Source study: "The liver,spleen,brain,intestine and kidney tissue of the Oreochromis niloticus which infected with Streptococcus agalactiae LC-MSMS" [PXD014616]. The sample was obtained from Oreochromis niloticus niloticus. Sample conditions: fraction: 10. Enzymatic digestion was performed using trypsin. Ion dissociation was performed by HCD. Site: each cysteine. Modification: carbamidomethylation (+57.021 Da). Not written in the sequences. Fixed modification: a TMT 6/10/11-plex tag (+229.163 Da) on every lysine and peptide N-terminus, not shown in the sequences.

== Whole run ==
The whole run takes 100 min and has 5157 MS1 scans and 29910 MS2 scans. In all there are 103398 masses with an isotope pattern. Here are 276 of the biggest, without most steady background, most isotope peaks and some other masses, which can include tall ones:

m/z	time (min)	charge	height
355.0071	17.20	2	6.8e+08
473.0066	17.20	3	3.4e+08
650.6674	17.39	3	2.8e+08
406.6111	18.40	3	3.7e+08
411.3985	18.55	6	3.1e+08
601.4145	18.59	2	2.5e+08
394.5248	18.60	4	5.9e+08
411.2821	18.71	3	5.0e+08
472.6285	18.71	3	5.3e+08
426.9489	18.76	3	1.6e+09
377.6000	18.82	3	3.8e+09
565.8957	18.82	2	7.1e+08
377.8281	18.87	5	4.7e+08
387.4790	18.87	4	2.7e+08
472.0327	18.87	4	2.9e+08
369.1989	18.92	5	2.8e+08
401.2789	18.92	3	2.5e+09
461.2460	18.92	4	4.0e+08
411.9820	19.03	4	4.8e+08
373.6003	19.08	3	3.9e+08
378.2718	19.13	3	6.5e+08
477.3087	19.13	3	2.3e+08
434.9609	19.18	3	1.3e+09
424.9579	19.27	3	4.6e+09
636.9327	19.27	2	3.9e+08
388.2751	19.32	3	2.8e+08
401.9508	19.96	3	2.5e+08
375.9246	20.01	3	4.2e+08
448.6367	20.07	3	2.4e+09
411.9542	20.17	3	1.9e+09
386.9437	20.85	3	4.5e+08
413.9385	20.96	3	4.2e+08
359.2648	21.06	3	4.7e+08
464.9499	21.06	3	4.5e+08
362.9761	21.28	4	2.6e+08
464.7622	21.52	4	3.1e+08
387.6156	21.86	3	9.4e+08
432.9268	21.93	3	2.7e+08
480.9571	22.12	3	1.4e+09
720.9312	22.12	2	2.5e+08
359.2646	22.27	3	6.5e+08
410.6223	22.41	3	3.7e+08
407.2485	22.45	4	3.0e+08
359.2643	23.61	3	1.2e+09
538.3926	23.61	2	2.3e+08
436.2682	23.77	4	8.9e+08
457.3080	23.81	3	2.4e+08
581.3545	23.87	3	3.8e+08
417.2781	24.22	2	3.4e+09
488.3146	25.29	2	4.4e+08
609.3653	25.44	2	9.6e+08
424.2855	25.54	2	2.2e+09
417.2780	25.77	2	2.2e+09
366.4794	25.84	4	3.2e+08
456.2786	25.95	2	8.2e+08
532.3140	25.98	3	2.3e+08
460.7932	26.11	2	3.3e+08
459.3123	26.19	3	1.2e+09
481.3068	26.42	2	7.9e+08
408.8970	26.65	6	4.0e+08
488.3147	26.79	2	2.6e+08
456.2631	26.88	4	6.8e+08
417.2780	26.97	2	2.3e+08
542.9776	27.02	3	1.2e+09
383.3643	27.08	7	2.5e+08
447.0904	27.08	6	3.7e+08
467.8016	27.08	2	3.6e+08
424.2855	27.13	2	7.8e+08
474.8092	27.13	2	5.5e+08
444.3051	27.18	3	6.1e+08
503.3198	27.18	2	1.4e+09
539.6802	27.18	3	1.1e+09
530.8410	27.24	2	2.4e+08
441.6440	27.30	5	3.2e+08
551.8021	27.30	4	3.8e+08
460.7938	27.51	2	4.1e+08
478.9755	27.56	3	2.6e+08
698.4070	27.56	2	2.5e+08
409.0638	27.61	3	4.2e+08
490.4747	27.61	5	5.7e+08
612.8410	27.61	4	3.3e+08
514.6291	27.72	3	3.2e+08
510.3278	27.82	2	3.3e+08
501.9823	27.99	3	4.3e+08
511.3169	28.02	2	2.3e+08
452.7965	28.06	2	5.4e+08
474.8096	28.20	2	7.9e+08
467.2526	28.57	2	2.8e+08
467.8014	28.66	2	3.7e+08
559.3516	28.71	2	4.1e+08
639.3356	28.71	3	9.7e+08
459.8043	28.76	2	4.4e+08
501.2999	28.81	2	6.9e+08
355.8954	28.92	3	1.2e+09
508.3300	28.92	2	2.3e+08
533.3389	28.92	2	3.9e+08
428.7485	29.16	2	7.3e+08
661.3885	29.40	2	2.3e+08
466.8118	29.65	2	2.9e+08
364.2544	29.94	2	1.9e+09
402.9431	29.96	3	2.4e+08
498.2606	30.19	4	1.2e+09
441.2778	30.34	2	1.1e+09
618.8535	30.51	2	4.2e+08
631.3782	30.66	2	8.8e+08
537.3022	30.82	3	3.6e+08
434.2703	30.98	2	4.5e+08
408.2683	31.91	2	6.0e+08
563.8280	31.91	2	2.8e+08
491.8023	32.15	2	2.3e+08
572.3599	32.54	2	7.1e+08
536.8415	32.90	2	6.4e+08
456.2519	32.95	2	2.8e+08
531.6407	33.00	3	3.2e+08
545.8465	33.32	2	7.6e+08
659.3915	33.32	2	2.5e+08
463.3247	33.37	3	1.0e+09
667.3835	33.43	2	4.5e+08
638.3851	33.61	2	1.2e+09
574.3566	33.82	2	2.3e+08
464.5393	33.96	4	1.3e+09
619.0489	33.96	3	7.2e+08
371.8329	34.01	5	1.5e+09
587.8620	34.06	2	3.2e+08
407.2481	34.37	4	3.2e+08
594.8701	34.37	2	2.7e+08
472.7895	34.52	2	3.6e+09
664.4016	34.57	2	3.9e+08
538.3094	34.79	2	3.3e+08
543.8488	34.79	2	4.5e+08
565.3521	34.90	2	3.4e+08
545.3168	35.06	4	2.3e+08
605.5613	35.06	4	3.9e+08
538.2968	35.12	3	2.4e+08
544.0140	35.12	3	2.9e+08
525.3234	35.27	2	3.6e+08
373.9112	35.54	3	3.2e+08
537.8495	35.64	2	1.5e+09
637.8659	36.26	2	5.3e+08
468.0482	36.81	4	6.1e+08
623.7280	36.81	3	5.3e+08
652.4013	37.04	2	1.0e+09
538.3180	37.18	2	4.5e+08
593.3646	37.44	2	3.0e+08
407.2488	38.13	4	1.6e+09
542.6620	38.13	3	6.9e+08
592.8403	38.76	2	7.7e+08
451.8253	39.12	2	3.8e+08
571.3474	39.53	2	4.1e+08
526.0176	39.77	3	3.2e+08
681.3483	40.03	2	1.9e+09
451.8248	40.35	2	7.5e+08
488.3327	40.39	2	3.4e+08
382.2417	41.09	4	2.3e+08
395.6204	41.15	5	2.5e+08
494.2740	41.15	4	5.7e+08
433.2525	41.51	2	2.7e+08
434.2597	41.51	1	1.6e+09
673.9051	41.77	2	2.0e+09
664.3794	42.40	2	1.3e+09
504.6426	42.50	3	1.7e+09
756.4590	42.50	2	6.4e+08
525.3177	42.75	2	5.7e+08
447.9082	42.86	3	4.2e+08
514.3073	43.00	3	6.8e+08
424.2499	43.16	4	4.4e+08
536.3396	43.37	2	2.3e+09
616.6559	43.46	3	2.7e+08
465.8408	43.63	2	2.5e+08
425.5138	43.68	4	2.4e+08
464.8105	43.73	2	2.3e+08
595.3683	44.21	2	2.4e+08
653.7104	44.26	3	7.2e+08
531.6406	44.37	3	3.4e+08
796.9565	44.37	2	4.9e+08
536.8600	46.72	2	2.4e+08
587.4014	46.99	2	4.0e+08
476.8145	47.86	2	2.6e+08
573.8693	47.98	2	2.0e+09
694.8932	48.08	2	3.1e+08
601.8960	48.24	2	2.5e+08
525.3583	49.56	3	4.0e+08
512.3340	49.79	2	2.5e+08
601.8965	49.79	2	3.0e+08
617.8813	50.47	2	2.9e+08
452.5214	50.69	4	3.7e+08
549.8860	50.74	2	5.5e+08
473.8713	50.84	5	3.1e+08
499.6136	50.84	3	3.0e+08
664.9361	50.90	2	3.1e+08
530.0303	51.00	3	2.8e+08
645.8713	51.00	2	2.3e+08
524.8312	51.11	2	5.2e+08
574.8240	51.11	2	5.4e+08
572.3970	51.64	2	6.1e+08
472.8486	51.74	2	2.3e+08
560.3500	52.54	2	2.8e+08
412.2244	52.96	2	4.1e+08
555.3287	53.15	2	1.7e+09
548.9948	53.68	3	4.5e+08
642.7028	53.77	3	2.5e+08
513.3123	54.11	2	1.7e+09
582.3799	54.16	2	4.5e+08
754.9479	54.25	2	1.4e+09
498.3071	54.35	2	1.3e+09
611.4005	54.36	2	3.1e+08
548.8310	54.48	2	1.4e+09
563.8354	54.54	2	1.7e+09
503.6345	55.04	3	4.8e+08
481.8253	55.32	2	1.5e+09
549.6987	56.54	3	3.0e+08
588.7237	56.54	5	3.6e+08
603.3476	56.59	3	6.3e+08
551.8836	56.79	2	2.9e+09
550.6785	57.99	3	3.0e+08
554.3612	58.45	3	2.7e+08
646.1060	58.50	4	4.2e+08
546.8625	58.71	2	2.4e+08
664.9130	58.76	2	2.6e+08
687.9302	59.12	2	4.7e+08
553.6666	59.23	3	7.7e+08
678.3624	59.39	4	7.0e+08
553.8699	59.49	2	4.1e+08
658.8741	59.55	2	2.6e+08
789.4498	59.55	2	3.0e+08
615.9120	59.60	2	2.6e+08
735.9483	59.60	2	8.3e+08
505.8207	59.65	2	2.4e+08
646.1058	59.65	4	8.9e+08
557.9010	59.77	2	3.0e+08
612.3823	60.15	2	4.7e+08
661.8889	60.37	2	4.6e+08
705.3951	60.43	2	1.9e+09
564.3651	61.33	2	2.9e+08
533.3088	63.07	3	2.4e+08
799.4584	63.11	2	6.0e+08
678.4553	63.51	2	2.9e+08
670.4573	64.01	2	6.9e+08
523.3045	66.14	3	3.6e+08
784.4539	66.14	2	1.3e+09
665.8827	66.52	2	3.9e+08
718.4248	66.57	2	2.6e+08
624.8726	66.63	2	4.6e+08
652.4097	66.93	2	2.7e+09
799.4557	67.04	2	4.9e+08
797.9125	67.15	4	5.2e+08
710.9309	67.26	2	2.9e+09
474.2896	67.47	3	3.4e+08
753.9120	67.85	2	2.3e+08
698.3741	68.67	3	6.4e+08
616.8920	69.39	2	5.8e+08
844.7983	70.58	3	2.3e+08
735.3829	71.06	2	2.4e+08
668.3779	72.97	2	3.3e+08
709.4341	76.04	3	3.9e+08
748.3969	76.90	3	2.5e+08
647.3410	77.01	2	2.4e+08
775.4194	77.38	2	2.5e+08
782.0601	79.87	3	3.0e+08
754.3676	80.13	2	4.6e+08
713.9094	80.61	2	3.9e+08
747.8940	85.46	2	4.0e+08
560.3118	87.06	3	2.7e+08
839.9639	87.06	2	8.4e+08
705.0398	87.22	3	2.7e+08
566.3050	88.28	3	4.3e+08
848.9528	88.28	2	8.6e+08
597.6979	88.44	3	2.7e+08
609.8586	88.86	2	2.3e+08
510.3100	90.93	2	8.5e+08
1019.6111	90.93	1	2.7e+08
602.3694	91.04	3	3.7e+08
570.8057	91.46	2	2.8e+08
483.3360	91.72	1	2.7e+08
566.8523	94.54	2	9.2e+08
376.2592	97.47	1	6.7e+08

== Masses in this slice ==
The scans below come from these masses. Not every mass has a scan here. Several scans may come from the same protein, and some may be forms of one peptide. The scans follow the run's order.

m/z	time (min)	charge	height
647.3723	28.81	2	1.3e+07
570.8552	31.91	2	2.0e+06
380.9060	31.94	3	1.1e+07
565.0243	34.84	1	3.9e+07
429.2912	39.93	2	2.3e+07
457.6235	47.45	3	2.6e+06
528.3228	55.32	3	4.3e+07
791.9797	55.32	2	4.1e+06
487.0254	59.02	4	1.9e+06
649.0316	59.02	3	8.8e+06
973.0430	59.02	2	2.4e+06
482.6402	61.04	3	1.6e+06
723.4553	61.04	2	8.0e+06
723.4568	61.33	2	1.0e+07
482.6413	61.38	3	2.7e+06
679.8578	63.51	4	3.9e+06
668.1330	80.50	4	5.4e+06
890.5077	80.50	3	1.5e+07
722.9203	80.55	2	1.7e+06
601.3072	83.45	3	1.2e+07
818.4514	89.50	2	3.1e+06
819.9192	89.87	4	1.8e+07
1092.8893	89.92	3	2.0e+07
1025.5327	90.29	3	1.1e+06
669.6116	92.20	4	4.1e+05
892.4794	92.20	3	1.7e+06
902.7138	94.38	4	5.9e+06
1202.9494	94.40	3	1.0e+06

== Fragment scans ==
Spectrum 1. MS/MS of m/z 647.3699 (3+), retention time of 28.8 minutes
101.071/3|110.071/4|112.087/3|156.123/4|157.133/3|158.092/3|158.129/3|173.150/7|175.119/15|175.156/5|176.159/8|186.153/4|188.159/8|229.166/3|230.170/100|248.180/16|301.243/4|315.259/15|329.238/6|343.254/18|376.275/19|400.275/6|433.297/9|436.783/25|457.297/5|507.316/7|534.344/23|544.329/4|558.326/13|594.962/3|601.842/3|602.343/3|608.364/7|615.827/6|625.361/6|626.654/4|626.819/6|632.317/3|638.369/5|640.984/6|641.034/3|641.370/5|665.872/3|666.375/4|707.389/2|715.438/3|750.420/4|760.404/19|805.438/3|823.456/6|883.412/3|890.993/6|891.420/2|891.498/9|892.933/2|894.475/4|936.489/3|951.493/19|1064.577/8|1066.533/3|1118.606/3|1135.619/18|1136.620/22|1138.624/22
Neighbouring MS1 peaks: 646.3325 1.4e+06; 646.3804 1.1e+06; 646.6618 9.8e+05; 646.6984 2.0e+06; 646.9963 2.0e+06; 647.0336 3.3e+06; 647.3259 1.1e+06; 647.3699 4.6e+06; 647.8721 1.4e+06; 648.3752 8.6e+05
What each peak is: y1 +K (376.275) | y2 +M (507.316) | y3 +T (608.364) | y5 +SQ (823.456) | y7 +QD (1066.533) | y10^2 +KAD (805.438) | b1 +V (329.238) | b4^2 +KAD (436.783) | b6^2 +QD (558.326) | b7^2 +S (601.842) | b8^2 +Q (665.872) | b9-18^2 (707.389) | a1 (301.243) | immonium Q (101.071) | tag ion (230.170) | b7^2 isotope (602.343) | b8^2 isotope (666.375)
Putative IDs:
1. VKADQDSQTMK picked at isotope +2 (confident)

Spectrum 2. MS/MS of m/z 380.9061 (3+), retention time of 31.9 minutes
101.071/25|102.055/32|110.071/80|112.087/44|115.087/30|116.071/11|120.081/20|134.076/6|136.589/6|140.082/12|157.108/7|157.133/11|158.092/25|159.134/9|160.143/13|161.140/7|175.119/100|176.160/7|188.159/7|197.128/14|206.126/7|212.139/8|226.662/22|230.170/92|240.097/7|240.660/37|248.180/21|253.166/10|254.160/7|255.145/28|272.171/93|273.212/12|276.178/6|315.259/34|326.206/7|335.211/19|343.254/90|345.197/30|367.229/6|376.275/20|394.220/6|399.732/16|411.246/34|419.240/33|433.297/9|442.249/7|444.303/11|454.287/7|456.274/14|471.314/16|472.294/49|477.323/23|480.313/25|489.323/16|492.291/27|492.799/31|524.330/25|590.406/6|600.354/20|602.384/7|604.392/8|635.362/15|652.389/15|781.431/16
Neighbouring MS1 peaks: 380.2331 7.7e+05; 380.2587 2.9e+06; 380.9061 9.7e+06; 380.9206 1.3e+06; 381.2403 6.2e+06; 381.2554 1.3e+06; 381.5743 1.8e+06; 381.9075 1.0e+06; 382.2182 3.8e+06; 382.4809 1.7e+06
What each peak is: y1 +R (175.119) | y2 +P (272.171) | y2^2 (136.589) | y5^2 +QLR (335.211) | y6^2 +E (399.732) | b1 +L (343.254) | b2 +E (472.294) | b3 +Q (600.354) | y1-18 (157.108) | y1-17 (158.092) | y2-18 (254.160) | y2-17 (255.145) | y3-17 (411.246) | y3-17^2 (206.126) | y4-17 (524.330) | y5-17 (652.389) | y6-17 (781.431) | b2-18 (454.287) | a1 (315.259) | a2 (444.303) | immonium Q (101.071) | immonium E (102.055) | immonium R-17 (112.087) | tag ion (230.170)
Putative IDs:
1. LEQLRPR (confident)

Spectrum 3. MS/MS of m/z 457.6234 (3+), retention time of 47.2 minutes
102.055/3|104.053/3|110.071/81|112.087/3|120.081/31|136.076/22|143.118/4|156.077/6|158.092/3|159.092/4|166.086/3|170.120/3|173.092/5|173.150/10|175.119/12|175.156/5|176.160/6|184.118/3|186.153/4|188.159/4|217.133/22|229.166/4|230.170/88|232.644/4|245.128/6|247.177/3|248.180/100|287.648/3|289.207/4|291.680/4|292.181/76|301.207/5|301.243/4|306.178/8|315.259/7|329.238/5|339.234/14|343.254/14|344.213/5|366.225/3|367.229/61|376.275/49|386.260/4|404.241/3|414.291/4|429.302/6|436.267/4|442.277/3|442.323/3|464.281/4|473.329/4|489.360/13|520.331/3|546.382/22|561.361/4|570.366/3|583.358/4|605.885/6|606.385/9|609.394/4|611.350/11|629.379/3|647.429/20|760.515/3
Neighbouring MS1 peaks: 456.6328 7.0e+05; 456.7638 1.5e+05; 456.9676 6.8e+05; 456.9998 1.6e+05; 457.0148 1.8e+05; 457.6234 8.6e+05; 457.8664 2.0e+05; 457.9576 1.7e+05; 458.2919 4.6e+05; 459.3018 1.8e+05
What each peak is: y1 +K (376.275) | y2 +L (489.360) | y3 +G (546.382) | y4 +T (647.429) | y5 +L (760.515) | b1 +H (367.229) | b1^2 (184.118) | b2 +P (464.281) | b2^2 (232.644) | b3 +F (611.350) | b3^2 (306.178) | b5-18^2 (404.241) | a1 (339.234) | a3 (583.358) | immonium H (110.071) | immonium F (120.081) | tag ion (230.170)
Putative IDs:
1. HPFLTGLK (confident)

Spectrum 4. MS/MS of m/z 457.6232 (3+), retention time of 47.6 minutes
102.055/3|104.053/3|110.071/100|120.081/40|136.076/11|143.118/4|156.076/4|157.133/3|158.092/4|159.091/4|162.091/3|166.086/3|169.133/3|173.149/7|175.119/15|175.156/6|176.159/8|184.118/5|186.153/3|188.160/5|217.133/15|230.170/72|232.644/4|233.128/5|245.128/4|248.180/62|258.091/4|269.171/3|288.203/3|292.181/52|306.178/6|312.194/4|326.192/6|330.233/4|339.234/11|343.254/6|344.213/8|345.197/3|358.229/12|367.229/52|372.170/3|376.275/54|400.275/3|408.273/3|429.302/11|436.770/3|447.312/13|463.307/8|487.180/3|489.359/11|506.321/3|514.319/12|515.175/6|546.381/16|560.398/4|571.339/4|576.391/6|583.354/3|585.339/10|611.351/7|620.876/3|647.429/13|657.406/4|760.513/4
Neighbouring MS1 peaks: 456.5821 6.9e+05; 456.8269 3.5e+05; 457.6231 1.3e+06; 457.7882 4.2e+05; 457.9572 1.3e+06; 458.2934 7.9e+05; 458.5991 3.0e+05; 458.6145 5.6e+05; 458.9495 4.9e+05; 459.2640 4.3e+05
The same precursor as scan 3 and at about the same time. Shared peaks include scan 3's b2^2, b3, b3^2, y1, y2, y3, y4 and y5.
What each peak is: y1 +K (376.275) | y2 +L (489.359) | y3 +G (546.381) | y4 +T (647.429) | y5 +L (760.513) | b1 +H (367.229) | b1^2 (184.118) | b2^2 +P (232.644) | b3 +F (611.351) | b3^2 (306.178) | a1 (339.234) | a3 (583.354) | internal PF-28 (217.133) | internal PF (245.128) | immonium H (110.071) | immonium F (120.081) | tag ion (230.170)
Putative IDs:
1. HPFLTGLK (confident)

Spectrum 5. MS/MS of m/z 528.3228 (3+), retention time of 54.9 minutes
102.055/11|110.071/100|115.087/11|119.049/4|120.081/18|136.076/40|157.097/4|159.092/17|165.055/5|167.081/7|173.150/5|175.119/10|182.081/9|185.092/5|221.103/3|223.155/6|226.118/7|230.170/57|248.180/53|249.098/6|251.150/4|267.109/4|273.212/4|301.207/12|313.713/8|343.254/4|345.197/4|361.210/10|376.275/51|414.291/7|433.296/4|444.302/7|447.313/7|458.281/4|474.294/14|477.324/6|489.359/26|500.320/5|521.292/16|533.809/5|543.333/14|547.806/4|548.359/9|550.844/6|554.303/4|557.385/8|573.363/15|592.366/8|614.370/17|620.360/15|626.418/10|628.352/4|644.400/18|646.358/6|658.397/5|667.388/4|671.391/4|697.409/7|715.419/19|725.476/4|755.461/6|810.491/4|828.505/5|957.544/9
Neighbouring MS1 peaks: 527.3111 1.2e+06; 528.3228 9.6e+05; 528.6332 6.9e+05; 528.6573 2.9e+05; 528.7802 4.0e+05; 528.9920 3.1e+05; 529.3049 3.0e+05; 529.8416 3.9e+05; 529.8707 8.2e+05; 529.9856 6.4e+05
What each peak is: y1 +K (376.275) | y2 +I (489.359) | y3 +H (626.418) | y3^2 (313.713) | y4 +E (755.461) | b1 +A (301.207) | b2 +L (414.291) | b3 +E (543.333) | b4 +A (614.370) | b5 +T (715.419) | b6 +I (828.505) | b7 +E (957.544) | b8^2 +H (547.806) | b5-18 (697.409) | b6-18 (810.491) | a1 (273.212) | immonium E (102.055) | immonium H (110.071) | tag ion (230.170)
Putative IDs:
1. ALEATIEHIK (confident)

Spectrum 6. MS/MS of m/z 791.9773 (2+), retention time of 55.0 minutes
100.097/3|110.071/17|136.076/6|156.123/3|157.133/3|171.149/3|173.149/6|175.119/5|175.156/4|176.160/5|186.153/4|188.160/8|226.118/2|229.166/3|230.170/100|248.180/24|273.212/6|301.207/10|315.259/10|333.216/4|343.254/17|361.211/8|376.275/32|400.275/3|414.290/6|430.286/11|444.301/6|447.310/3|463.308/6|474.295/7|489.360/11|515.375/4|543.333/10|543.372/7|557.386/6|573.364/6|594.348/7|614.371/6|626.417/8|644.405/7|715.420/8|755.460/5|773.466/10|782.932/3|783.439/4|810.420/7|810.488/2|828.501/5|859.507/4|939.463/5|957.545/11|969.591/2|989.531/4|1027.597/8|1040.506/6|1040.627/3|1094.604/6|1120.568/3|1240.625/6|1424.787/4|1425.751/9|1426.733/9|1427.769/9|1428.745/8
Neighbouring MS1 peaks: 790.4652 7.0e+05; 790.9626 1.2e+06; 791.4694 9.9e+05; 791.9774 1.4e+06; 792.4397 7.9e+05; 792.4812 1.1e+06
The same neutral mass as scan 5, at another charge and at about the same time. Recurring here: scan 5's b4, b5, b6, b7, y1, y2, y3 and y4.
What each peak is: y1 +K (376.275) | y2 +I (489.360) | y3 +H (626.417) | y4 +E (755.460) | y6 +TI (969.591) | y7 +A (1040.627) | b1 +A (301.207) | b2 +L (414.290) | b3 +E (543.333) | b4 +A (614.371) | b5 +T (715.420) | b6 +I (828.501) | b7 +E (957.545) | b8 +H (1094.604) | b6-18 (810.488) | a1 (273.212) | immonium H (110.071) | tag ion (230.170)
Putative IDs:
1. ALEATIEHIK (confident)
Likely also present: LSLTESEMSK (2+, m/z 791.94): b2 (430.286) | y2 (463.308) | b3 (543.372) | y3 (594.348) | y5 (810.420) | y6 (939.463) | b7 (989.531) | y7 (1040.506) | b8 (1120.568) | y9 (1240.625)

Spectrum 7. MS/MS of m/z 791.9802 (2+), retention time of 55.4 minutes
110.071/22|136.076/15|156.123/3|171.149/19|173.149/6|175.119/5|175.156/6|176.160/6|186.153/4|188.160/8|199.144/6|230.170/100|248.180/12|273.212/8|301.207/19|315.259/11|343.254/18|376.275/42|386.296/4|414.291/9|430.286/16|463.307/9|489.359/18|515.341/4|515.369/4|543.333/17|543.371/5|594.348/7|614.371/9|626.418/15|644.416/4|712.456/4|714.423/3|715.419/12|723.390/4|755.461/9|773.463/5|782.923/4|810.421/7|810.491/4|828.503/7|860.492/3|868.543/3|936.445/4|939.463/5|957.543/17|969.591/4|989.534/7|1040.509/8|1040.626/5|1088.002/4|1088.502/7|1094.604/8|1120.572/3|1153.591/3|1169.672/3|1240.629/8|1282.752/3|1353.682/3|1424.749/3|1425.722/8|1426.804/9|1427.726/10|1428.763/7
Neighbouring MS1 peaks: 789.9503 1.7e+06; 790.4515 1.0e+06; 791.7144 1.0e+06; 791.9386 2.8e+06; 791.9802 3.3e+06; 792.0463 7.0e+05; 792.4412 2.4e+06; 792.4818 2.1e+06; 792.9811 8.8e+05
Same neutral mass as scan 5, in a different charge state. The peaks in common include scan 5's b4, b5, b6, b7, y1, y2, y3 and y4.
What each peak is: y1 +K (376.275) | y2 +I (489.359) | y3 +H (626.418) | y4 +E (755.461) | y5 +I (868.543) | y6 +T (969.591) | y7 +A (1040.626) | y8 +E (1169.672) | y9 +L (1282.752) | b1 +A (301.207) | b2 +L (414.291) | b3 +E (543.333) | b4 +A (614.371) | b5 +T (715.419) | b6 +I (828.503) | b7 +E (957.543) | b8 +H (1094.604) | b6-18 (810.491) | a1 (273.212) | a2 (386.296) | a3 (515.341) | immonium H (110.071) | tag ion (230.170)
Putative IDs:
1. ALEATIEHIK (confident)
Likely also present: LSLTESEMSK (2+, m/z 791.94): b2 (430.286) | y2 (463.307) | b3 (543.371) | y3 (594.348) | b4 (644.416) | y4 (723.390) | b5 (773.463) | y5 (810.421) | b6 (860.492) | y6 (939.463) | b7 (989.534) | y7 (1040.509) | b8 (1120.572) | y8 (1153.591) | y9 (1240.629)

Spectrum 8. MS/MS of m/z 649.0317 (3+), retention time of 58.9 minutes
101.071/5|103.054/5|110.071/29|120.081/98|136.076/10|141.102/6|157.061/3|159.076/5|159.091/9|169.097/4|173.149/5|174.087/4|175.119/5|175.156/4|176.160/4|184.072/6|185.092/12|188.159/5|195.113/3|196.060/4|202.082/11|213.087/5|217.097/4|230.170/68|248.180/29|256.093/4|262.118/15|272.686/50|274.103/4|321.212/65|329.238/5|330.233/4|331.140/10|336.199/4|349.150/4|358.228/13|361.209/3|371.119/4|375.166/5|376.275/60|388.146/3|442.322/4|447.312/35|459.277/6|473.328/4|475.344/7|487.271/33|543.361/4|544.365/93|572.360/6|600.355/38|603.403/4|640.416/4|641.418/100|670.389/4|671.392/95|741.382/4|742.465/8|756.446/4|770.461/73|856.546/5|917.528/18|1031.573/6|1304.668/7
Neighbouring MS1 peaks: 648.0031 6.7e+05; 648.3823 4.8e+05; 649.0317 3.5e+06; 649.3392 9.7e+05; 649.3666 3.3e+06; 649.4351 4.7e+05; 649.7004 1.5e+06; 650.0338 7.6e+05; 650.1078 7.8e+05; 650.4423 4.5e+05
What each peak is: y1 +K (376.275) | y2 +A (447.312) | y3 +P (544.365) | y3^2 (272.686) | y4 +P (641.418) | y4^2 (321.212) | y5 +D (756.446) | b1 +Q (358.228) | b2 +E (487.271) | b3 +L (600.355) | b4 +A (671.392) | b5 +V (770.461) | b6 +F (917.528) | b7 +N (1031.573) | b10 +SAD (1304.668) | a1 (330.233) | a2 (459.277) | a3 (572.360) | a5 (742.465) | internal PA-28 (141.102) | internal SA (159.076) | internal PA (169.097) | internal NS-28 (174.087) | internal NS-18 (184.072) | internal DP-28 (185.092) | internal PP (195.113) | internal NS (202.082) | internal DP (213.087) | internal SAD-18 (256.093) | internal FN (262.118) | internal SAD (274.103) | internal FNS-18 (331.140) | internal FNS (349.150) | internal NSAD (388.146) | immonium Q (101.071) | immonium F (120.081) | tag ion (230.170)
Putative IDs:
1. QELAVFNSADPPAK (confident)

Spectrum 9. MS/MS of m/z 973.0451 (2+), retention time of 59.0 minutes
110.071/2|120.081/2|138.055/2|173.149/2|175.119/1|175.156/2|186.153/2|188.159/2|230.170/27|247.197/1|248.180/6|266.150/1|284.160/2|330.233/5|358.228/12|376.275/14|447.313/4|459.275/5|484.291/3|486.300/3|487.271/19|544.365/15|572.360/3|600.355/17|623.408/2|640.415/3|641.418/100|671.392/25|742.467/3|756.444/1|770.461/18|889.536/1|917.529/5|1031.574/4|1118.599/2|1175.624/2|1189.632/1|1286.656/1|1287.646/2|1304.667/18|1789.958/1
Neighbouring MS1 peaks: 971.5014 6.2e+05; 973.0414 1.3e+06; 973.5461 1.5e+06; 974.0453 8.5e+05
The same neutral mass as scan 8, in a different charge state and at about the same time. Shared peaks include that scan's b6, b7, b10, y1, y2, y3, y4 and y5.
What each peak is: y1 +K (376.275) | y2 +A (447.313) | y3 +P (544.365) | y4 +P (641.418) | y5 +D (756.444) | y9 (1175.624) | b1 +Q (358.228) | b2 +E (487.271) | b3 +L (600.355) | b4 +A (671.392) | b5 +V (770.461) | b6 +F (917.529) | b7 +N (1031.574) | b8 +S (1118.599) | b9 +A (1189.632) | b10 +D (1304.667) | y4-18 (623.408) | b10-18 (1286.656) | b10-17 (1287.646) | a1 (330.233) | a2 (459.275) | a3 (572.360) | a5 (742.467) | a6 (889.536) | internal PPA (266.150) | immonium F (120.081) | tag ion (230.170)
Putative IDs:
1. QELAVFNSADPPAK (confident)

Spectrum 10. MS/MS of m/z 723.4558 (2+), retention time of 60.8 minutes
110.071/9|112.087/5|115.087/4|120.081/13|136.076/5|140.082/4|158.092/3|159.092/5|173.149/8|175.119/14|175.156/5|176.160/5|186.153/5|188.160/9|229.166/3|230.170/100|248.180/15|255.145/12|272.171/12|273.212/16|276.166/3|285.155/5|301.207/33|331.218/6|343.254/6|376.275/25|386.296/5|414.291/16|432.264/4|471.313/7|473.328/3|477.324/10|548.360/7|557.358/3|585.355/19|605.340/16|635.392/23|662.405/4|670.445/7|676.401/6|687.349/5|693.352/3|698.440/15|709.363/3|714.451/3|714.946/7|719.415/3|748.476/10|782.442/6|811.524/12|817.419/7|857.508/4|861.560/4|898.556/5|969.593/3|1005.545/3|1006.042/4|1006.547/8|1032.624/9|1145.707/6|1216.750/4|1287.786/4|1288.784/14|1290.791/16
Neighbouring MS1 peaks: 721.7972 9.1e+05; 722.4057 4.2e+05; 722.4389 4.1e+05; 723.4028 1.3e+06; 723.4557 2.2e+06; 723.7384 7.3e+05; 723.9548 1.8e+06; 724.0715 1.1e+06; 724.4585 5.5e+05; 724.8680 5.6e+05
What each peak is: y1 +K (376.275) | y2 +T (477.324) | y3 +A (548.360) | y4 +S (635.392) | y5 +I (748.476) | y6 +L (861.560) | y8 +GN (1032.624) | y9 +L (1145.707) | b1 +A (301.207) | b2 +L (414.291) | b3 +G (471.313) | b4 +N (585.355) | b5 +L (698.440) | b6 +I (811.524) | b7 +S (898.556) | b8 +A (969.593) | a1 (273.212) | a2 (386.296) | a4 (557.358) | a5 (670.445) | prec-18^2 (714.451) | prec-17^2 (714.946) | internal LGN (285.155) | tag ion (230.170)
Putative IDs:
1. ALGNLISATK (confident)

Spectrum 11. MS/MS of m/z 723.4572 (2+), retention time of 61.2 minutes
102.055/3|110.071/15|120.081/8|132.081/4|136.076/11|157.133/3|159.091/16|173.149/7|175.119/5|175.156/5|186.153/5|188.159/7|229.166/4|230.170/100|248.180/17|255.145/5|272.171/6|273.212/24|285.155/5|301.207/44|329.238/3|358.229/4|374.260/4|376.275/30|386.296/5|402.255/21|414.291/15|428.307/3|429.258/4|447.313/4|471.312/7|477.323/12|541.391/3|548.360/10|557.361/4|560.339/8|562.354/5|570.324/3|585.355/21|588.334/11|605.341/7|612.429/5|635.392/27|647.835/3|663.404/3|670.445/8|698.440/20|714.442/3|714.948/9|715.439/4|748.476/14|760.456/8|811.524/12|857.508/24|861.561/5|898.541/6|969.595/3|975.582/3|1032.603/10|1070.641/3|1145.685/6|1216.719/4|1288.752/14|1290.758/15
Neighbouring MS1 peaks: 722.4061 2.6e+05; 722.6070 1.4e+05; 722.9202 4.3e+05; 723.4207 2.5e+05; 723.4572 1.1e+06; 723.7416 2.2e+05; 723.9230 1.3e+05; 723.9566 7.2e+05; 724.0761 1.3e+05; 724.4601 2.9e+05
Same precursor as scan 10 and at about the same time. Shared peaks include that scan's b6, b8, y1, y2, y3, y4, y5 and y6.
What each peak is: y1 +K (376.275) | y2 +T (477.323) | y3 +A (548.360) | y4 +S (635.392) | y5 +I (748.476) | y6 +L (861.561) | b1 +A (301.207) | b2 +L (414.291) | b3 +G (471.312) | b4 +N (585.355) | b5 +L (698.440) | b6 +I (811.524) | b8 +SA (969.595) | b9 +T (1070.641) | a1 (273.212) | a2 (386.296) | a4 (557.361) | a5 (670.445) | prec-17^2 (714.948) | internal LGN (285.155) | tag ion (230.170)
Putative IDs:
1. ALGNLISATK (confident)

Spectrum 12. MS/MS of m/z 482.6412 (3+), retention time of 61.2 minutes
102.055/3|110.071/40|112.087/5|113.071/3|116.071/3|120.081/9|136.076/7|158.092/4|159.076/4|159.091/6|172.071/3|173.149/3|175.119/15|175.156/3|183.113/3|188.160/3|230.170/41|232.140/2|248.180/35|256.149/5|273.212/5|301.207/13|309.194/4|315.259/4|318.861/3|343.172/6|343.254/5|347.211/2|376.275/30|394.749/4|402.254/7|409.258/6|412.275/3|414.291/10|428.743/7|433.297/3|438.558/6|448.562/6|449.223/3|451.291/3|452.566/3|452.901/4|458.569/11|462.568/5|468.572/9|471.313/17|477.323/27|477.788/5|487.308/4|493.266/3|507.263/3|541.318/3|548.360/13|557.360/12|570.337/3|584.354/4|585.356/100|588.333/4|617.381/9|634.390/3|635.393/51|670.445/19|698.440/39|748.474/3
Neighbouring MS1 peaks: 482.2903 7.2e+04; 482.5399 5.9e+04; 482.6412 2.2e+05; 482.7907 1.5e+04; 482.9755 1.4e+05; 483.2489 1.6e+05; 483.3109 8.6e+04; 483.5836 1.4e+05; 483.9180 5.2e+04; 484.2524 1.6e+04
The same neutral mass as scan 11, in a different charge state and at about the same time. Shared peaks include that scan's b3, b4, b5, y1, y2, y3, y4 and y5.
What each peak is: y1 +K (376.275) | y2 +T (477.323) | y3 +A (548.360) | y4 +S (635.393) | y5 +I (748.474) | b1 +A (301.207) | b2 +L (414.291) | b3 +G (471.313) | b4 +N (585.356) | b5 +L (698.440) | y4-18 (617.381) | y4-18^2 (309.194) | a1 (273.212) | a4 (557.360) | a5 (670.445) | internal SA (159.076) | internal GN (172.071) | tag ion (230.170)
Putative IDs:
1. ALGNLISATK (confident)

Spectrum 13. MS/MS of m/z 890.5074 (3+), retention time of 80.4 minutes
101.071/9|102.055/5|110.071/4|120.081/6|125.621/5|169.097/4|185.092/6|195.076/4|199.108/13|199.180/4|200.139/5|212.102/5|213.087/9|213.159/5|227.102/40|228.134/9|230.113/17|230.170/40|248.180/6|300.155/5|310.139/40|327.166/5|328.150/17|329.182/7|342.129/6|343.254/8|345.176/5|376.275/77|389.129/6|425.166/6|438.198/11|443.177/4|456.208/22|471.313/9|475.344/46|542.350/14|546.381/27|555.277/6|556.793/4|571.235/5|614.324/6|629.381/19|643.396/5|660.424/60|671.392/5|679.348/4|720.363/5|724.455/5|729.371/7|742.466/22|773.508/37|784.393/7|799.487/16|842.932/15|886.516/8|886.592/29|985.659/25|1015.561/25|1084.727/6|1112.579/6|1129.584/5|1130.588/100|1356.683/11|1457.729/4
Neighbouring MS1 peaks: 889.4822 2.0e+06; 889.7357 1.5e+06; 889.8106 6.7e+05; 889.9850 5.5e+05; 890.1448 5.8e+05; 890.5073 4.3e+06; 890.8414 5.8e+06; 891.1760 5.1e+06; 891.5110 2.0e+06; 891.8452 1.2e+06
What each peak is: y1 +K (376.275) | y2 +V (475.344) | y3 +A (546.381) | y4 +N (660.424) | y5 +I (773.508) | y6 +L (886.592) | y7 +V (985.659) | y8 +V (1084.727) | b1 +L (343.254) | b3 +GA (471.313) | b4 +A (542.350) | b5 +S (629.381) | b6 +L (742.466) | b7 +G (799.487) | b8 +S (886.516) | b9 +E (1015.561) | b10 +D (1130.588) | b12 +PE (1356.683) | b13 +T (1457.729) | y4-17 (643.396) | b6-18 (724.455) | b10-18 (1112.579) | internal DP-28 (185.092) | internal PE-28 (199.108) | internal QV-28 (200.139) | internal TQ-18 (212.102) | internal DP (213.087) | internal VL (213.159) | internal PE (227.102) | internal QV (228.134) | internal TQ (230.113) | internal PET-18 (310.139) | internal PET (328.150) | internal TQV (329.182) | internal EDP (342.129) | internal SLGS (345.176) | internal GSED (389.129) | internal DPET (443.177) | internal PETQ (456.208) | internal PETQV (555.277) | immonium Q (101.071) | immonium E (102.055) | tag ion (230.170)
Putative IDs:
1. LGAASLGSEDPETQVVLINAVK (confident)

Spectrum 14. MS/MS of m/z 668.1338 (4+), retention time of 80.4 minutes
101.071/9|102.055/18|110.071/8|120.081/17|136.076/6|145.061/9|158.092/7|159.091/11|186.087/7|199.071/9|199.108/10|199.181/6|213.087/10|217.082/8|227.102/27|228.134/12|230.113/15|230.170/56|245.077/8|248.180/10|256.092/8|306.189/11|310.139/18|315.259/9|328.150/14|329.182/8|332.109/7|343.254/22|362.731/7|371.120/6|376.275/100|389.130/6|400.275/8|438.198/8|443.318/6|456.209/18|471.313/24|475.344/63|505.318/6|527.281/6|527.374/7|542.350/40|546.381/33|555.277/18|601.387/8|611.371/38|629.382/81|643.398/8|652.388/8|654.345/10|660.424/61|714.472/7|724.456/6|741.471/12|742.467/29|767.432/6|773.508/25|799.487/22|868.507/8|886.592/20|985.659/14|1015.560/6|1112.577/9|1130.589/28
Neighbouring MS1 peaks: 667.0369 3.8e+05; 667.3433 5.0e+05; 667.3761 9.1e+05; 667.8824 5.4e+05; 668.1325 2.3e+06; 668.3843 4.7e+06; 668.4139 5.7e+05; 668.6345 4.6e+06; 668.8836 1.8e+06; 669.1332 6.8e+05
Same neutral mass as scan 13, in a different charge state and at about the same time. Recurring here: scan 13's b10, y1, y2, y3, y4, y5, y6 and y7.
What each peak is: y1 +K (376.275) | y2 +V (475.344) | y3 +A (546.381) | y4 +N (660.424) | y5 +I (773.508) | y6 +L (886.592) | y7 +V (985.659) | b1 +L (343.254) | b2 +G (400.275) | b3 +A (471.313) | b4 +A (542.350) | b5 +S (629.382) | b6 +L (742.467) | b7 +G (799.487) | b9 +SE (1015.560) | b10 +D (1130.589) | y4-17 (643.398) | b5-18 (611.371) | b6-18 (724.456) | b8-18 (868.507) | b10-18 (1112.577) | a1 (315.259) | a3 (443.318) | a5 (601.387) | a6 (714.472) | internal GS (145.061) | internal NA-28 (158.092) | internal NA (186.087) | internal SE-18 (199.071) | internal PE-28 (199.108) | internal DP (213.087) | internal SE (217.082) | internal PE (227.102) | internal QV (228.134) | internal TQ (230.113) | internal ED (245.077) | internal PET-18 (310.139) | internal PET (328.150) | internal TQV (329.182) | internal SED (332.109) | internal GSED (389.130) | internal PETQ (456.209) | internal PETQV (555.277) | internal PETQVV (654.345) | immonium Q (101.071) | immonium E (102.055) | tag ion (230.170)
Putative IDs:
1. LGAASLGSEDPETQVVLINAVK (confident)

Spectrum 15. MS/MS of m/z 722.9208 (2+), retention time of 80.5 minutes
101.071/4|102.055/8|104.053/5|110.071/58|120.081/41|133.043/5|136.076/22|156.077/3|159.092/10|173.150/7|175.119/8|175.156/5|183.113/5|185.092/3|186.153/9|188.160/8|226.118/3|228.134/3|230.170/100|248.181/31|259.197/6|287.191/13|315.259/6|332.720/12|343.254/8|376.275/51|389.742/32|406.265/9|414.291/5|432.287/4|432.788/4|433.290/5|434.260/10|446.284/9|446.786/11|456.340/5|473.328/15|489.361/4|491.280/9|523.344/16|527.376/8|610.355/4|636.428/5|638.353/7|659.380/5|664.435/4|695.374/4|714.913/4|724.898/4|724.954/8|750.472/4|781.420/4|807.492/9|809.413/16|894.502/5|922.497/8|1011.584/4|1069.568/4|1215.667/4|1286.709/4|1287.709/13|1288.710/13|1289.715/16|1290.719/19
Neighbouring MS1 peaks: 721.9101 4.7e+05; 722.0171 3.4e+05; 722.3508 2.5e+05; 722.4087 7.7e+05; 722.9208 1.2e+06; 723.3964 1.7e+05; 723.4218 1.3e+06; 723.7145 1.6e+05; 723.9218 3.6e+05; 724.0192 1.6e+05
What each peak is: y1 +K (376.275) | y2 +F (523.344) | y3 +I (636.428) | y4 +N (750.472) | y5 +G (807.492) | y7 +GF (1011.584) | b1 +G (287.191) | b2 +F (434.260) | b3 +G (491.280) | b4 +F (638.353) | b5 +G (695.374) | b6 +N (809.413) | b7 +I (922.497) | b8 +F (1069.568) | a1 (259.197) | a2 (406.265) | a4 (610.355) | a6 (781.420) | a7 (894.502) | immonium F (120.081) | tag ion (230.170)
Putative IDs:
1. GFGFGNIFK (confident)

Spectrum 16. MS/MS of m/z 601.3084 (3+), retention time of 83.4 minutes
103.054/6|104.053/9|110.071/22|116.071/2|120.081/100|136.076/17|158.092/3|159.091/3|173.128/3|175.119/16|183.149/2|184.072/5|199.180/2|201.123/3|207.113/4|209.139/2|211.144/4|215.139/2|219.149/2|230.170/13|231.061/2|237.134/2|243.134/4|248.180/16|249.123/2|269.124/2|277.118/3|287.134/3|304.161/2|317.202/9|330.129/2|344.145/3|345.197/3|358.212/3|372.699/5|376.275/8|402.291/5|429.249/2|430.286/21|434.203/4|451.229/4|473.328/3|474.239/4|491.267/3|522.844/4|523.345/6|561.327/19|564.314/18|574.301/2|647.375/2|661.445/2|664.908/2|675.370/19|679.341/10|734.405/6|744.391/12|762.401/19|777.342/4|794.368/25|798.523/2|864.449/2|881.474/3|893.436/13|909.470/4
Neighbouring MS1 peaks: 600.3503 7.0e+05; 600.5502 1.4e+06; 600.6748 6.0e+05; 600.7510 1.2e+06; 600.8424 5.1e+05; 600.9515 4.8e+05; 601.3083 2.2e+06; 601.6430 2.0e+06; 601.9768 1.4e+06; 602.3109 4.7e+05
What each peak is: none
Putative IDs: no confident match

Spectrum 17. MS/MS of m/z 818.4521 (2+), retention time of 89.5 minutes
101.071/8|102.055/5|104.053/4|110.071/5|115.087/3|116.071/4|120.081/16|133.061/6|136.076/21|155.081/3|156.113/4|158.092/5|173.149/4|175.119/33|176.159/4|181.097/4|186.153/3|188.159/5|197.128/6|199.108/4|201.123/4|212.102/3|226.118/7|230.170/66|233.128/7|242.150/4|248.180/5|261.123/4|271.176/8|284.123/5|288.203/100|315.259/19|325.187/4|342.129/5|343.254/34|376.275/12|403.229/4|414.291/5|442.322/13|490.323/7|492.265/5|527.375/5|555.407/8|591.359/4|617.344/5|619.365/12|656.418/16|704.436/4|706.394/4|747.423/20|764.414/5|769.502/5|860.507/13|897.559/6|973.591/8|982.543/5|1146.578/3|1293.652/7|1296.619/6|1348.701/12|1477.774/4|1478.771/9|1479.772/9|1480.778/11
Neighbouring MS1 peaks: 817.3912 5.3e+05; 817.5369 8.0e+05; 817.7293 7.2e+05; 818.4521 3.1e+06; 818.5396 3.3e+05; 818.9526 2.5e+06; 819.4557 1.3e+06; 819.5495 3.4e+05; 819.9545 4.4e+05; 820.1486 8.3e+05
What each peak is: y1 +R (175.119) | y2 +I (288.203) | y3 +D (403.229) | y9 (1146.578) | y10 +F (1293.652) | b1 +L (343.254) | b2 +F (490.323) | b3 +E (619.365) | b4 +Q (747.423) | b5 +I (860.507) | b6 +L (973.591) | b9 +MED (1348.701) | y1-17 (158.092) | y2-17 (271.176) | a1 (315.259) | internal QI (242.150) | immonium Q (101.071) | immonium E (102.055) | immonium M (104.053) | immonium F (120.081) | tag ion (230.170)
Putative IDs:
1. LFEQILMEDIR (confident)

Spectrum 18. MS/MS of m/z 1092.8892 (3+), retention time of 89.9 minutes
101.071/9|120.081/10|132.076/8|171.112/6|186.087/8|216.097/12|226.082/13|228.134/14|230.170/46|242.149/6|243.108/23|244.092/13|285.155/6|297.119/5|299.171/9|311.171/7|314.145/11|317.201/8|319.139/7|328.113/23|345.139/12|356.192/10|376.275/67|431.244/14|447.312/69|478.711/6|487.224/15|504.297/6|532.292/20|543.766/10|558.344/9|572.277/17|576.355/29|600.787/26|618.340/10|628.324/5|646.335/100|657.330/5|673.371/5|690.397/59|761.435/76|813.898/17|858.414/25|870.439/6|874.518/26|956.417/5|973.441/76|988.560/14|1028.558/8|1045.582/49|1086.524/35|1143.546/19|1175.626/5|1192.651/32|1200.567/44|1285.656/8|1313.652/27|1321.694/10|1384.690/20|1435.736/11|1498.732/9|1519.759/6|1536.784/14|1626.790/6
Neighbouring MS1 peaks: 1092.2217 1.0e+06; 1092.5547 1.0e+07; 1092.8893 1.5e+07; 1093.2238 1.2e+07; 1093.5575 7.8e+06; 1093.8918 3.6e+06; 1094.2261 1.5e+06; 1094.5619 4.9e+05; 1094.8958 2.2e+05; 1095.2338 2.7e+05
What each peak is: y1 +K (376.275) | y2 +A (447.312) | y3 +E (576.355) | y4 +N (690.397) | y5 +A (761.435) | y6 +L (874.518) | y7 +N (988.560) | y8 +G (1045.582) | y9 +F (1192.651) | y10 +E (1321.694) | y11 +N (1435.736) | y12 +T (1536.784) | b1 +S (317.201) | b2 +N (431.244) | b3 +T (532.292) | b4 +N (646.335) | b6 +PD (858.414) | b7 +D (973.441) | b8 +L (1086.524) | b9 +G (1143.546) | b10 +G (1200.567) | b11 +L (1313.652) | b12 +A (1384.690) | b13 +N (1498.732) | b14 +Q (1626.790) | y3-18 (558.344) | y4-17 (673.371) | y8-17 (1028.558) | y9-17 (1175.626) | y12-17 (1519.759) | b4-18 (628.324) | b7-17 (956.417) | a3 (504.297) | a4 (618.340) | a11 (1285.656) | internal LG (171.112) | internal AN (186.087) | internal NT (216.097) | internal NE-18 (226.082) | internal NL (228.134) | internal QL (242.149) | internal NQ (243.108) | internal NE (244.092) | internal GNL (285.155) | internal LAN (299.171) | internal ANQ (314.145) | internal FGN (319.139) | internal PDD (328.113) | internal TNE (345.139) | internal NQL (356.192) | immonium Q (101.071) | immonium F (120.081) | tag ion (230.170)
Putative IDs:
1. SNTNPDDLGGLANQLTNEFGNLANEAK picked at isotope +1 (confident)

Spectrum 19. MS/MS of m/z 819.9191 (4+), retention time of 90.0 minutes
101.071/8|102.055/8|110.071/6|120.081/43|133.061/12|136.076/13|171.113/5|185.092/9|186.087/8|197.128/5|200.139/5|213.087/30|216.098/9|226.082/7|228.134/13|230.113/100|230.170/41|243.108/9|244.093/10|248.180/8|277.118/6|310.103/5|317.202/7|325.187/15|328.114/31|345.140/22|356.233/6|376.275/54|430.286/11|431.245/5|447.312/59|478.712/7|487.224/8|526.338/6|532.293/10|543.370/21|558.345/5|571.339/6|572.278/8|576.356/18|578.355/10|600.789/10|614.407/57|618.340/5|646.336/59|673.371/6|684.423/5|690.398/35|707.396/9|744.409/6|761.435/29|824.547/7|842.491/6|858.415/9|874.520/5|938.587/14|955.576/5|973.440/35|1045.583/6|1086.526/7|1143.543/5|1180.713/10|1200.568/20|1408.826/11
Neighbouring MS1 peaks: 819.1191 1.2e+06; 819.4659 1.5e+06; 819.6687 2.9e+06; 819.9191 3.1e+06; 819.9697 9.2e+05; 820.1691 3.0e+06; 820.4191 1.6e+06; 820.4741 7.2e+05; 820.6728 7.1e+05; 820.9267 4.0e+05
What each peak is: y1 +K (376.275) | y2 +A (447.312) | y3 +E (576.356) | y4 +N (690.398) | y5 +A (761.435) | y6 +L (874.520) | y8 +GN (1045.583) | b1 +S (317.202) | b2 +N (431.245) | b3 +T (532.293) | b4 +N (646.336) | b6 +PD (858.415) | b7 +D (973.440) | b8 +L (1086.526) | b9 +G (1143.543) | b10 +G (1200.568) | y2-17 (430.286) | y3-18 (558.345) | y4-17 (673.371) | y5-17 (744.409) | a4 (618.340) | internal LG (171.113) | internal PD-28 (185.092) | internal AN (186.087) | internal NL-28 (200.139) | internal PD (213.087) | internal NT (216.098) | internal NE-18 (226.082) | internal NL (228.134) | internal NQ (243.108) | internal NE (244.093) | internal EF (277.118) | internal PDD (328.114) | internal TNE (345.140) | immonium Q (101.071) | immonium E (102.055) | immonium F (120.081) | tag ion (230.170)
Putative IDs:
1. SNTNPDDLGGLANQLTNEFGNLANEAK picked at isotope +1 (probable)

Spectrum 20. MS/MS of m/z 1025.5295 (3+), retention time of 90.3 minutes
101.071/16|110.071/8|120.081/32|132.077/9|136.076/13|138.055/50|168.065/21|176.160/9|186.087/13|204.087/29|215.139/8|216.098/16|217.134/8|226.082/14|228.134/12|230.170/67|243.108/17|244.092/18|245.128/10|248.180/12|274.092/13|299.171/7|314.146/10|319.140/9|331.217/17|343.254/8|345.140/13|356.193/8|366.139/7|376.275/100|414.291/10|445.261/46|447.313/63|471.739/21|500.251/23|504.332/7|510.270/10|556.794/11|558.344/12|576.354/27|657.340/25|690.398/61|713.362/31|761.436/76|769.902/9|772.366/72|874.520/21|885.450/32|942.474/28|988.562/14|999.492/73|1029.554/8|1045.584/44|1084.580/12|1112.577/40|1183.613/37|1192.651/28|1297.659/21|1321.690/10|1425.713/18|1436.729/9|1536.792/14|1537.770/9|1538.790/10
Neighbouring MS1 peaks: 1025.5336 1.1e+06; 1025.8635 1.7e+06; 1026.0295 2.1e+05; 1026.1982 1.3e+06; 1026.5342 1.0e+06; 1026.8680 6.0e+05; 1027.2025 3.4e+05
What each peak is: y1 +K (376.275) | y2 +A (447.313) | y3 +E (576.354) | y4 +N (690.398) | y5 +A (761.436) | y6 +L (874.520) | y7 +N (988.562) | y8 +G (1045.584) | y9 +F (1192.651) | y10 +E (1321.690) | y12 +TN (1536.792) | b1 +T (331.217) | b2 +N (445.261) | b4 +PD (657.340) | b5 +D (772.366) | b6 +L (885.450) | b7 +G (942.474) | b8 +G (999.492) | b9 +L (1112.577) | b10 +A (1183.613) | b11 +N (1297.659) | b12 +Q (1425.713) | b13 +L (1538.790) | y3-18 (558.344) | a9 (1084.580) | internal AN (186.087) | internal LT (215.139) | internal TN (216.098) | internal NE-18 (226.082) | internal NL (228.134) | internal NQ (243.108) | internal NE (244.092) | internal LAN (299.171) | internal ANQ (314.146) | internal FGN (319.140) | internal TNE (345.140) | internal NQL (356.193) | immonium Q (101.071) | immonium F (120.081) | tag ion (230.170)
Putative IDs:
1. TNPDDLGGLANQLTNEFGNLANEAK (confident)

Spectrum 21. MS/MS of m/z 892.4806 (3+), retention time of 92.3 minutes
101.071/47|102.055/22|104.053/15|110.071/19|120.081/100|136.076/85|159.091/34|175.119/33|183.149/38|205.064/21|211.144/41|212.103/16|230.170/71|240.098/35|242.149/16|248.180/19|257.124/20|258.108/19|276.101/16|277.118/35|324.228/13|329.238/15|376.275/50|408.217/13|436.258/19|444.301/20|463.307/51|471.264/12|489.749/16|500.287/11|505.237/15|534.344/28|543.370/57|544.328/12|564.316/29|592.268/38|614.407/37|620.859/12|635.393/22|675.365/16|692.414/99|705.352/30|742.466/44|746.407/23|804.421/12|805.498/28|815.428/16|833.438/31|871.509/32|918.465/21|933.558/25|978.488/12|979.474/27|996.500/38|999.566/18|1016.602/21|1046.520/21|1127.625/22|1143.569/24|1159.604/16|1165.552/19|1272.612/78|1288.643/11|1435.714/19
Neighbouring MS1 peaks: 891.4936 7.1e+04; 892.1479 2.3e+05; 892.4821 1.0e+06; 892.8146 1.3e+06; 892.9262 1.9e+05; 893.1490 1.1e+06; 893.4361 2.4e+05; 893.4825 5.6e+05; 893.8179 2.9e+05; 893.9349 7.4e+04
What each peak is: y1 +K (376.275) | y2 +S (463.307) | y3 +A (534.344) | y4 +T (635.393) | y5 +G (692.414) | y6 +I (805.498) | y8 +GA (933.558) | b1 +V (329.238) | b3 +SQ (544.328) | b4 +M (675.365) | b5 +A (746.407) | b6 +S (833.438) | b7 +Y (996.500) | b8 +F (1143.569) | b9 +E (1272.612) | b6-18 (815.428) | b7-18 (978.488) | b7-17 (979.474) | internal PL-28 (183.149) | internal M[+15.9949]G (205.064) | internal PL (211.144) | internal GAI (242.149) | internal M[+15.9949]GA (276.101) | internal FE (277.118) | internal PLI (324.228) | internal PLIM[+15.9949] (471.264) | immonium Q (101.071) | immonium E (102.055) | immonium M (104.053) | immonium F (120.081) | immonium Y (136.076) | tag ion (230.170)
Putative IDs:
1. VSQMASYFEPLIM[+15.9949]GAIGTASK (confident)

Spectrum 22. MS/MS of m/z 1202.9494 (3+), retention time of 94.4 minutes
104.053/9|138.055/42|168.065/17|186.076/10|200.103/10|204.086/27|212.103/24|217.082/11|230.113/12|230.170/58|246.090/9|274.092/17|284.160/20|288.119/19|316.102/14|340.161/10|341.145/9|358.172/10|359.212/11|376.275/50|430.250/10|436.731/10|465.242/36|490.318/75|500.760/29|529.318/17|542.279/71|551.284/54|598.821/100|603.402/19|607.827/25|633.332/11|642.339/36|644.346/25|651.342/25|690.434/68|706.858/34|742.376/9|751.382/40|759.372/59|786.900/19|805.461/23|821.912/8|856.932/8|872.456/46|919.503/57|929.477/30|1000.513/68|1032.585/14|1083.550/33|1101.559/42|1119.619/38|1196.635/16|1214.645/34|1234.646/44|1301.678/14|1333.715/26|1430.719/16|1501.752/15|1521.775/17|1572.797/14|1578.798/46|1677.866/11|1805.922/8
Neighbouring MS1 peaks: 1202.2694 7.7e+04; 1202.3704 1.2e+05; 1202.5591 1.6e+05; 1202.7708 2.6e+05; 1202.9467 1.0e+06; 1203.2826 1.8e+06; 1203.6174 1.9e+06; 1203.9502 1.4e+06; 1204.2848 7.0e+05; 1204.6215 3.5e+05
What each peak is: y1 +K (376.275) | y2 +N (490.318) | y3 +I (603.402) | y4 +S (690.434) | y5 +D (805.461) | y6 +N (919.503) | y7 +I (1032.585) | y8 +S (1119.619) | y9 +D (1234.646) | y10 +V (1333.715) | y12 +GM (1521.775) | y13 +G (1578.798) | y14 +V (1677.866) | y16 +GA (1805.922) | b1 +E (359.212) | b2 +A (430.250) | b3 +V (529.318) | b4 +D (644.346) | b5 +D (759.372) | b6 +L (872.456) | b7 +G (929.477) | b8 +A (1000.513) | b9 +T (1101.559) | b10 +L (1214.645) | b11 +S (1301.678) | b12 +E (1430.719) | b13 +A (1501.752) | b14 +A (1572.797) | b9-18 (1083.550) | b10-18 (1196.635) | internal AAG (200.103) | internal GAT-18 (212.103) | internal SE (217.082) | internal GAT (230.113) | internal GGM (246.090) | internal SEA (288.119) | immonium M (104.053) | tag ion (230.170)
Putative IDs:
1. EAVDDLGATLSEAASAAGAVGGMVDSINDSINK (confident)

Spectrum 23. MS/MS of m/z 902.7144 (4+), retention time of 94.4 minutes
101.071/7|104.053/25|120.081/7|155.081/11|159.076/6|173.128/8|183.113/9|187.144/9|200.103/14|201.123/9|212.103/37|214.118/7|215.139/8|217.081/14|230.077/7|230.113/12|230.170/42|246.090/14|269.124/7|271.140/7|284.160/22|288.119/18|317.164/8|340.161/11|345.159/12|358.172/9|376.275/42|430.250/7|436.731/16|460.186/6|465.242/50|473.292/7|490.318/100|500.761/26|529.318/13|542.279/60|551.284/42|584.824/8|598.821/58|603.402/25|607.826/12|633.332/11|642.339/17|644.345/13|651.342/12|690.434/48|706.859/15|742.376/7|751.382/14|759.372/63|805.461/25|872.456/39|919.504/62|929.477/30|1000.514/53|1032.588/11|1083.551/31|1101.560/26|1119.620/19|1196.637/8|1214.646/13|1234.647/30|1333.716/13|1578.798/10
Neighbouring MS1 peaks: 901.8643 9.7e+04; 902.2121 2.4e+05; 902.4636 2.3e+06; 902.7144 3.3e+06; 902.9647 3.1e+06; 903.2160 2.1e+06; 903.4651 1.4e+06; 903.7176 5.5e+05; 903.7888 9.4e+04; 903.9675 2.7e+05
What each peak is: y1 +K (376.275) | y2 +N (490.318) | y3 +I (603.402) | y4 +S (690.434) | y5 +D (805.461) | y6 +N (919.504) | y7 +I (1032.588) | y8 +S (1119.620) | y9 +D (1234.647) | y10 +V (1333.716) | y13 +GGM (1578.798) | b2 +EA (430.250) | b3 +V (529.318) | b4 +D (644.345) | b5 +D (759.372) | b6 +L (872.456) | b7 +G (929.477) | b8 +A (1000.514) | b9 +T (1101.560) | b10 +L (1214.646) | y2-17 (473.292) | b9-18 (1083.551) | b10-18 (1196.637) | internal AS (159.076) | internal LS-28 (173.128) | internal LS-18 (183.113) | internal TL-28 (187.144) | internal AAG (200.103) | internal LS (201.123) | internal GAT-18 (212.103) | internal VGG (214.118) | internal TL (215.139) | internal SE (217.081) | internal ND (230.077) | internal GAT (230.113) | internal GGM (246.090) | internal AAGA (271.140) | internal SEA (288.119) | internal VGGM (345.159) | immonium M (104.053) | tag ion (230.170)
Putative IDs:
1. EAVDDLGATLSEAASAAGAVGGMVDSINDSINK picked at isotope +1 (confident)

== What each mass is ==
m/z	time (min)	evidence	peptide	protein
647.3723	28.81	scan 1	VKADQDSQTMK picked at isotope +2	TLN1
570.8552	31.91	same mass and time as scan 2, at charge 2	LEQLRPR	TLN1
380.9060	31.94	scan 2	LEQLRPR	TLN1
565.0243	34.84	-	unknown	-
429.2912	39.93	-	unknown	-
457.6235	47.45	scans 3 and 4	HPFLTGLK	AKT1
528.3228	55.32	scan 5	ALEATIEHIK	TLN1
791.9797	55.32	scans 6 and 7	ALEATIEHIK	TLN1
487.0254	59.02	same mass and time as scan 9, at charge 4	QELAVFNSADPPAK	TLN1
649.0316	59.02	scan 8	QELAVFNSADPPAK	TLN1
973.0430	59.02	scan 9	QELAVFNSADPPAK	TLN1
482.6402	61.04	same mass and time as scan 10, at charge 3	ALGNLISATK	TLN1
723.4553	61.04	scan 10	ALGNLISATK	TLN1
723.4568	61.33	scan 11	ALGNLISATK	TLN1
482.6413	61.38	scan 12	ALGNLISATK	TLN1
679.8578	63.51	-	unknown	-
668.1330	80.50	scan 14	LGAASLGSEDPETQVVLINAVK	TLN1
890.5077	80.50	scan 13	LGAASLGSEDPETQVVLINAVK	TLN1
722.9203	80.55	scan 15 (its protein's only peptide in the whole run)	GFGFGNIFK	sh3kbp1 (rests on one peptide)
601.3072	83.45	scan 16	unknown	-
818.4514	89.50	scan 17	LFEQILMEDIR	AKT1
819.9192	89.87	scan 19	SNTNPDDLGGLANQLTNEFGNLANEAK picked at isotope +1	TLN1
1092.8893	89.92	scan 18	SNTNPDDLGGLANQLTNEFGNLANEAK picked at isotope +1	TLN1
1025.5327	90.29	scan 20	TNPDDLGGLANQLTNEFGNLANEAK	TLN1
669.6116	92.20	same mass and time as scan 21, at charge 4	VSQMASYFEPLIM[+15.9949]GAIGTASK	TLN1
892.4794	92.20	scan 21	VSQMASYFEPLIM[+15.9949]GAIGTASK	TLN1
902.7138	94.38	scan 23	EAVDDLGATLSEAASAAGAVGGMVDSINDSINK picked at isotope +1	TLN1
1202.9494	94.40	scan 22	EAVDDLGATLSEAASAAGAVGGMVDSINDSINK	TLN1

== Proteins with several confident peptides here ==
- Scans 1, 2, 5, 6, 7, 8, 9, 10, 11, 12, 13, 14, 18, 19, 20, 21, 22 and 23: 10 peptides of Talin 1 (TLN1, I3K0F0). These scans cover residues 1739-1759, 1812-1844, 1882-1908, 2071-2092, 2097-2106, 2152-2175, 2330-2336 and 2451-2461 of its 2550 residues.
- Scans 3, 4 and 17: 2 peptides of non-specific serine/threonine protein kinase (AKT1, A0A669EM09). These scans cover residues 200-207 and 350-360 of its 473 residues.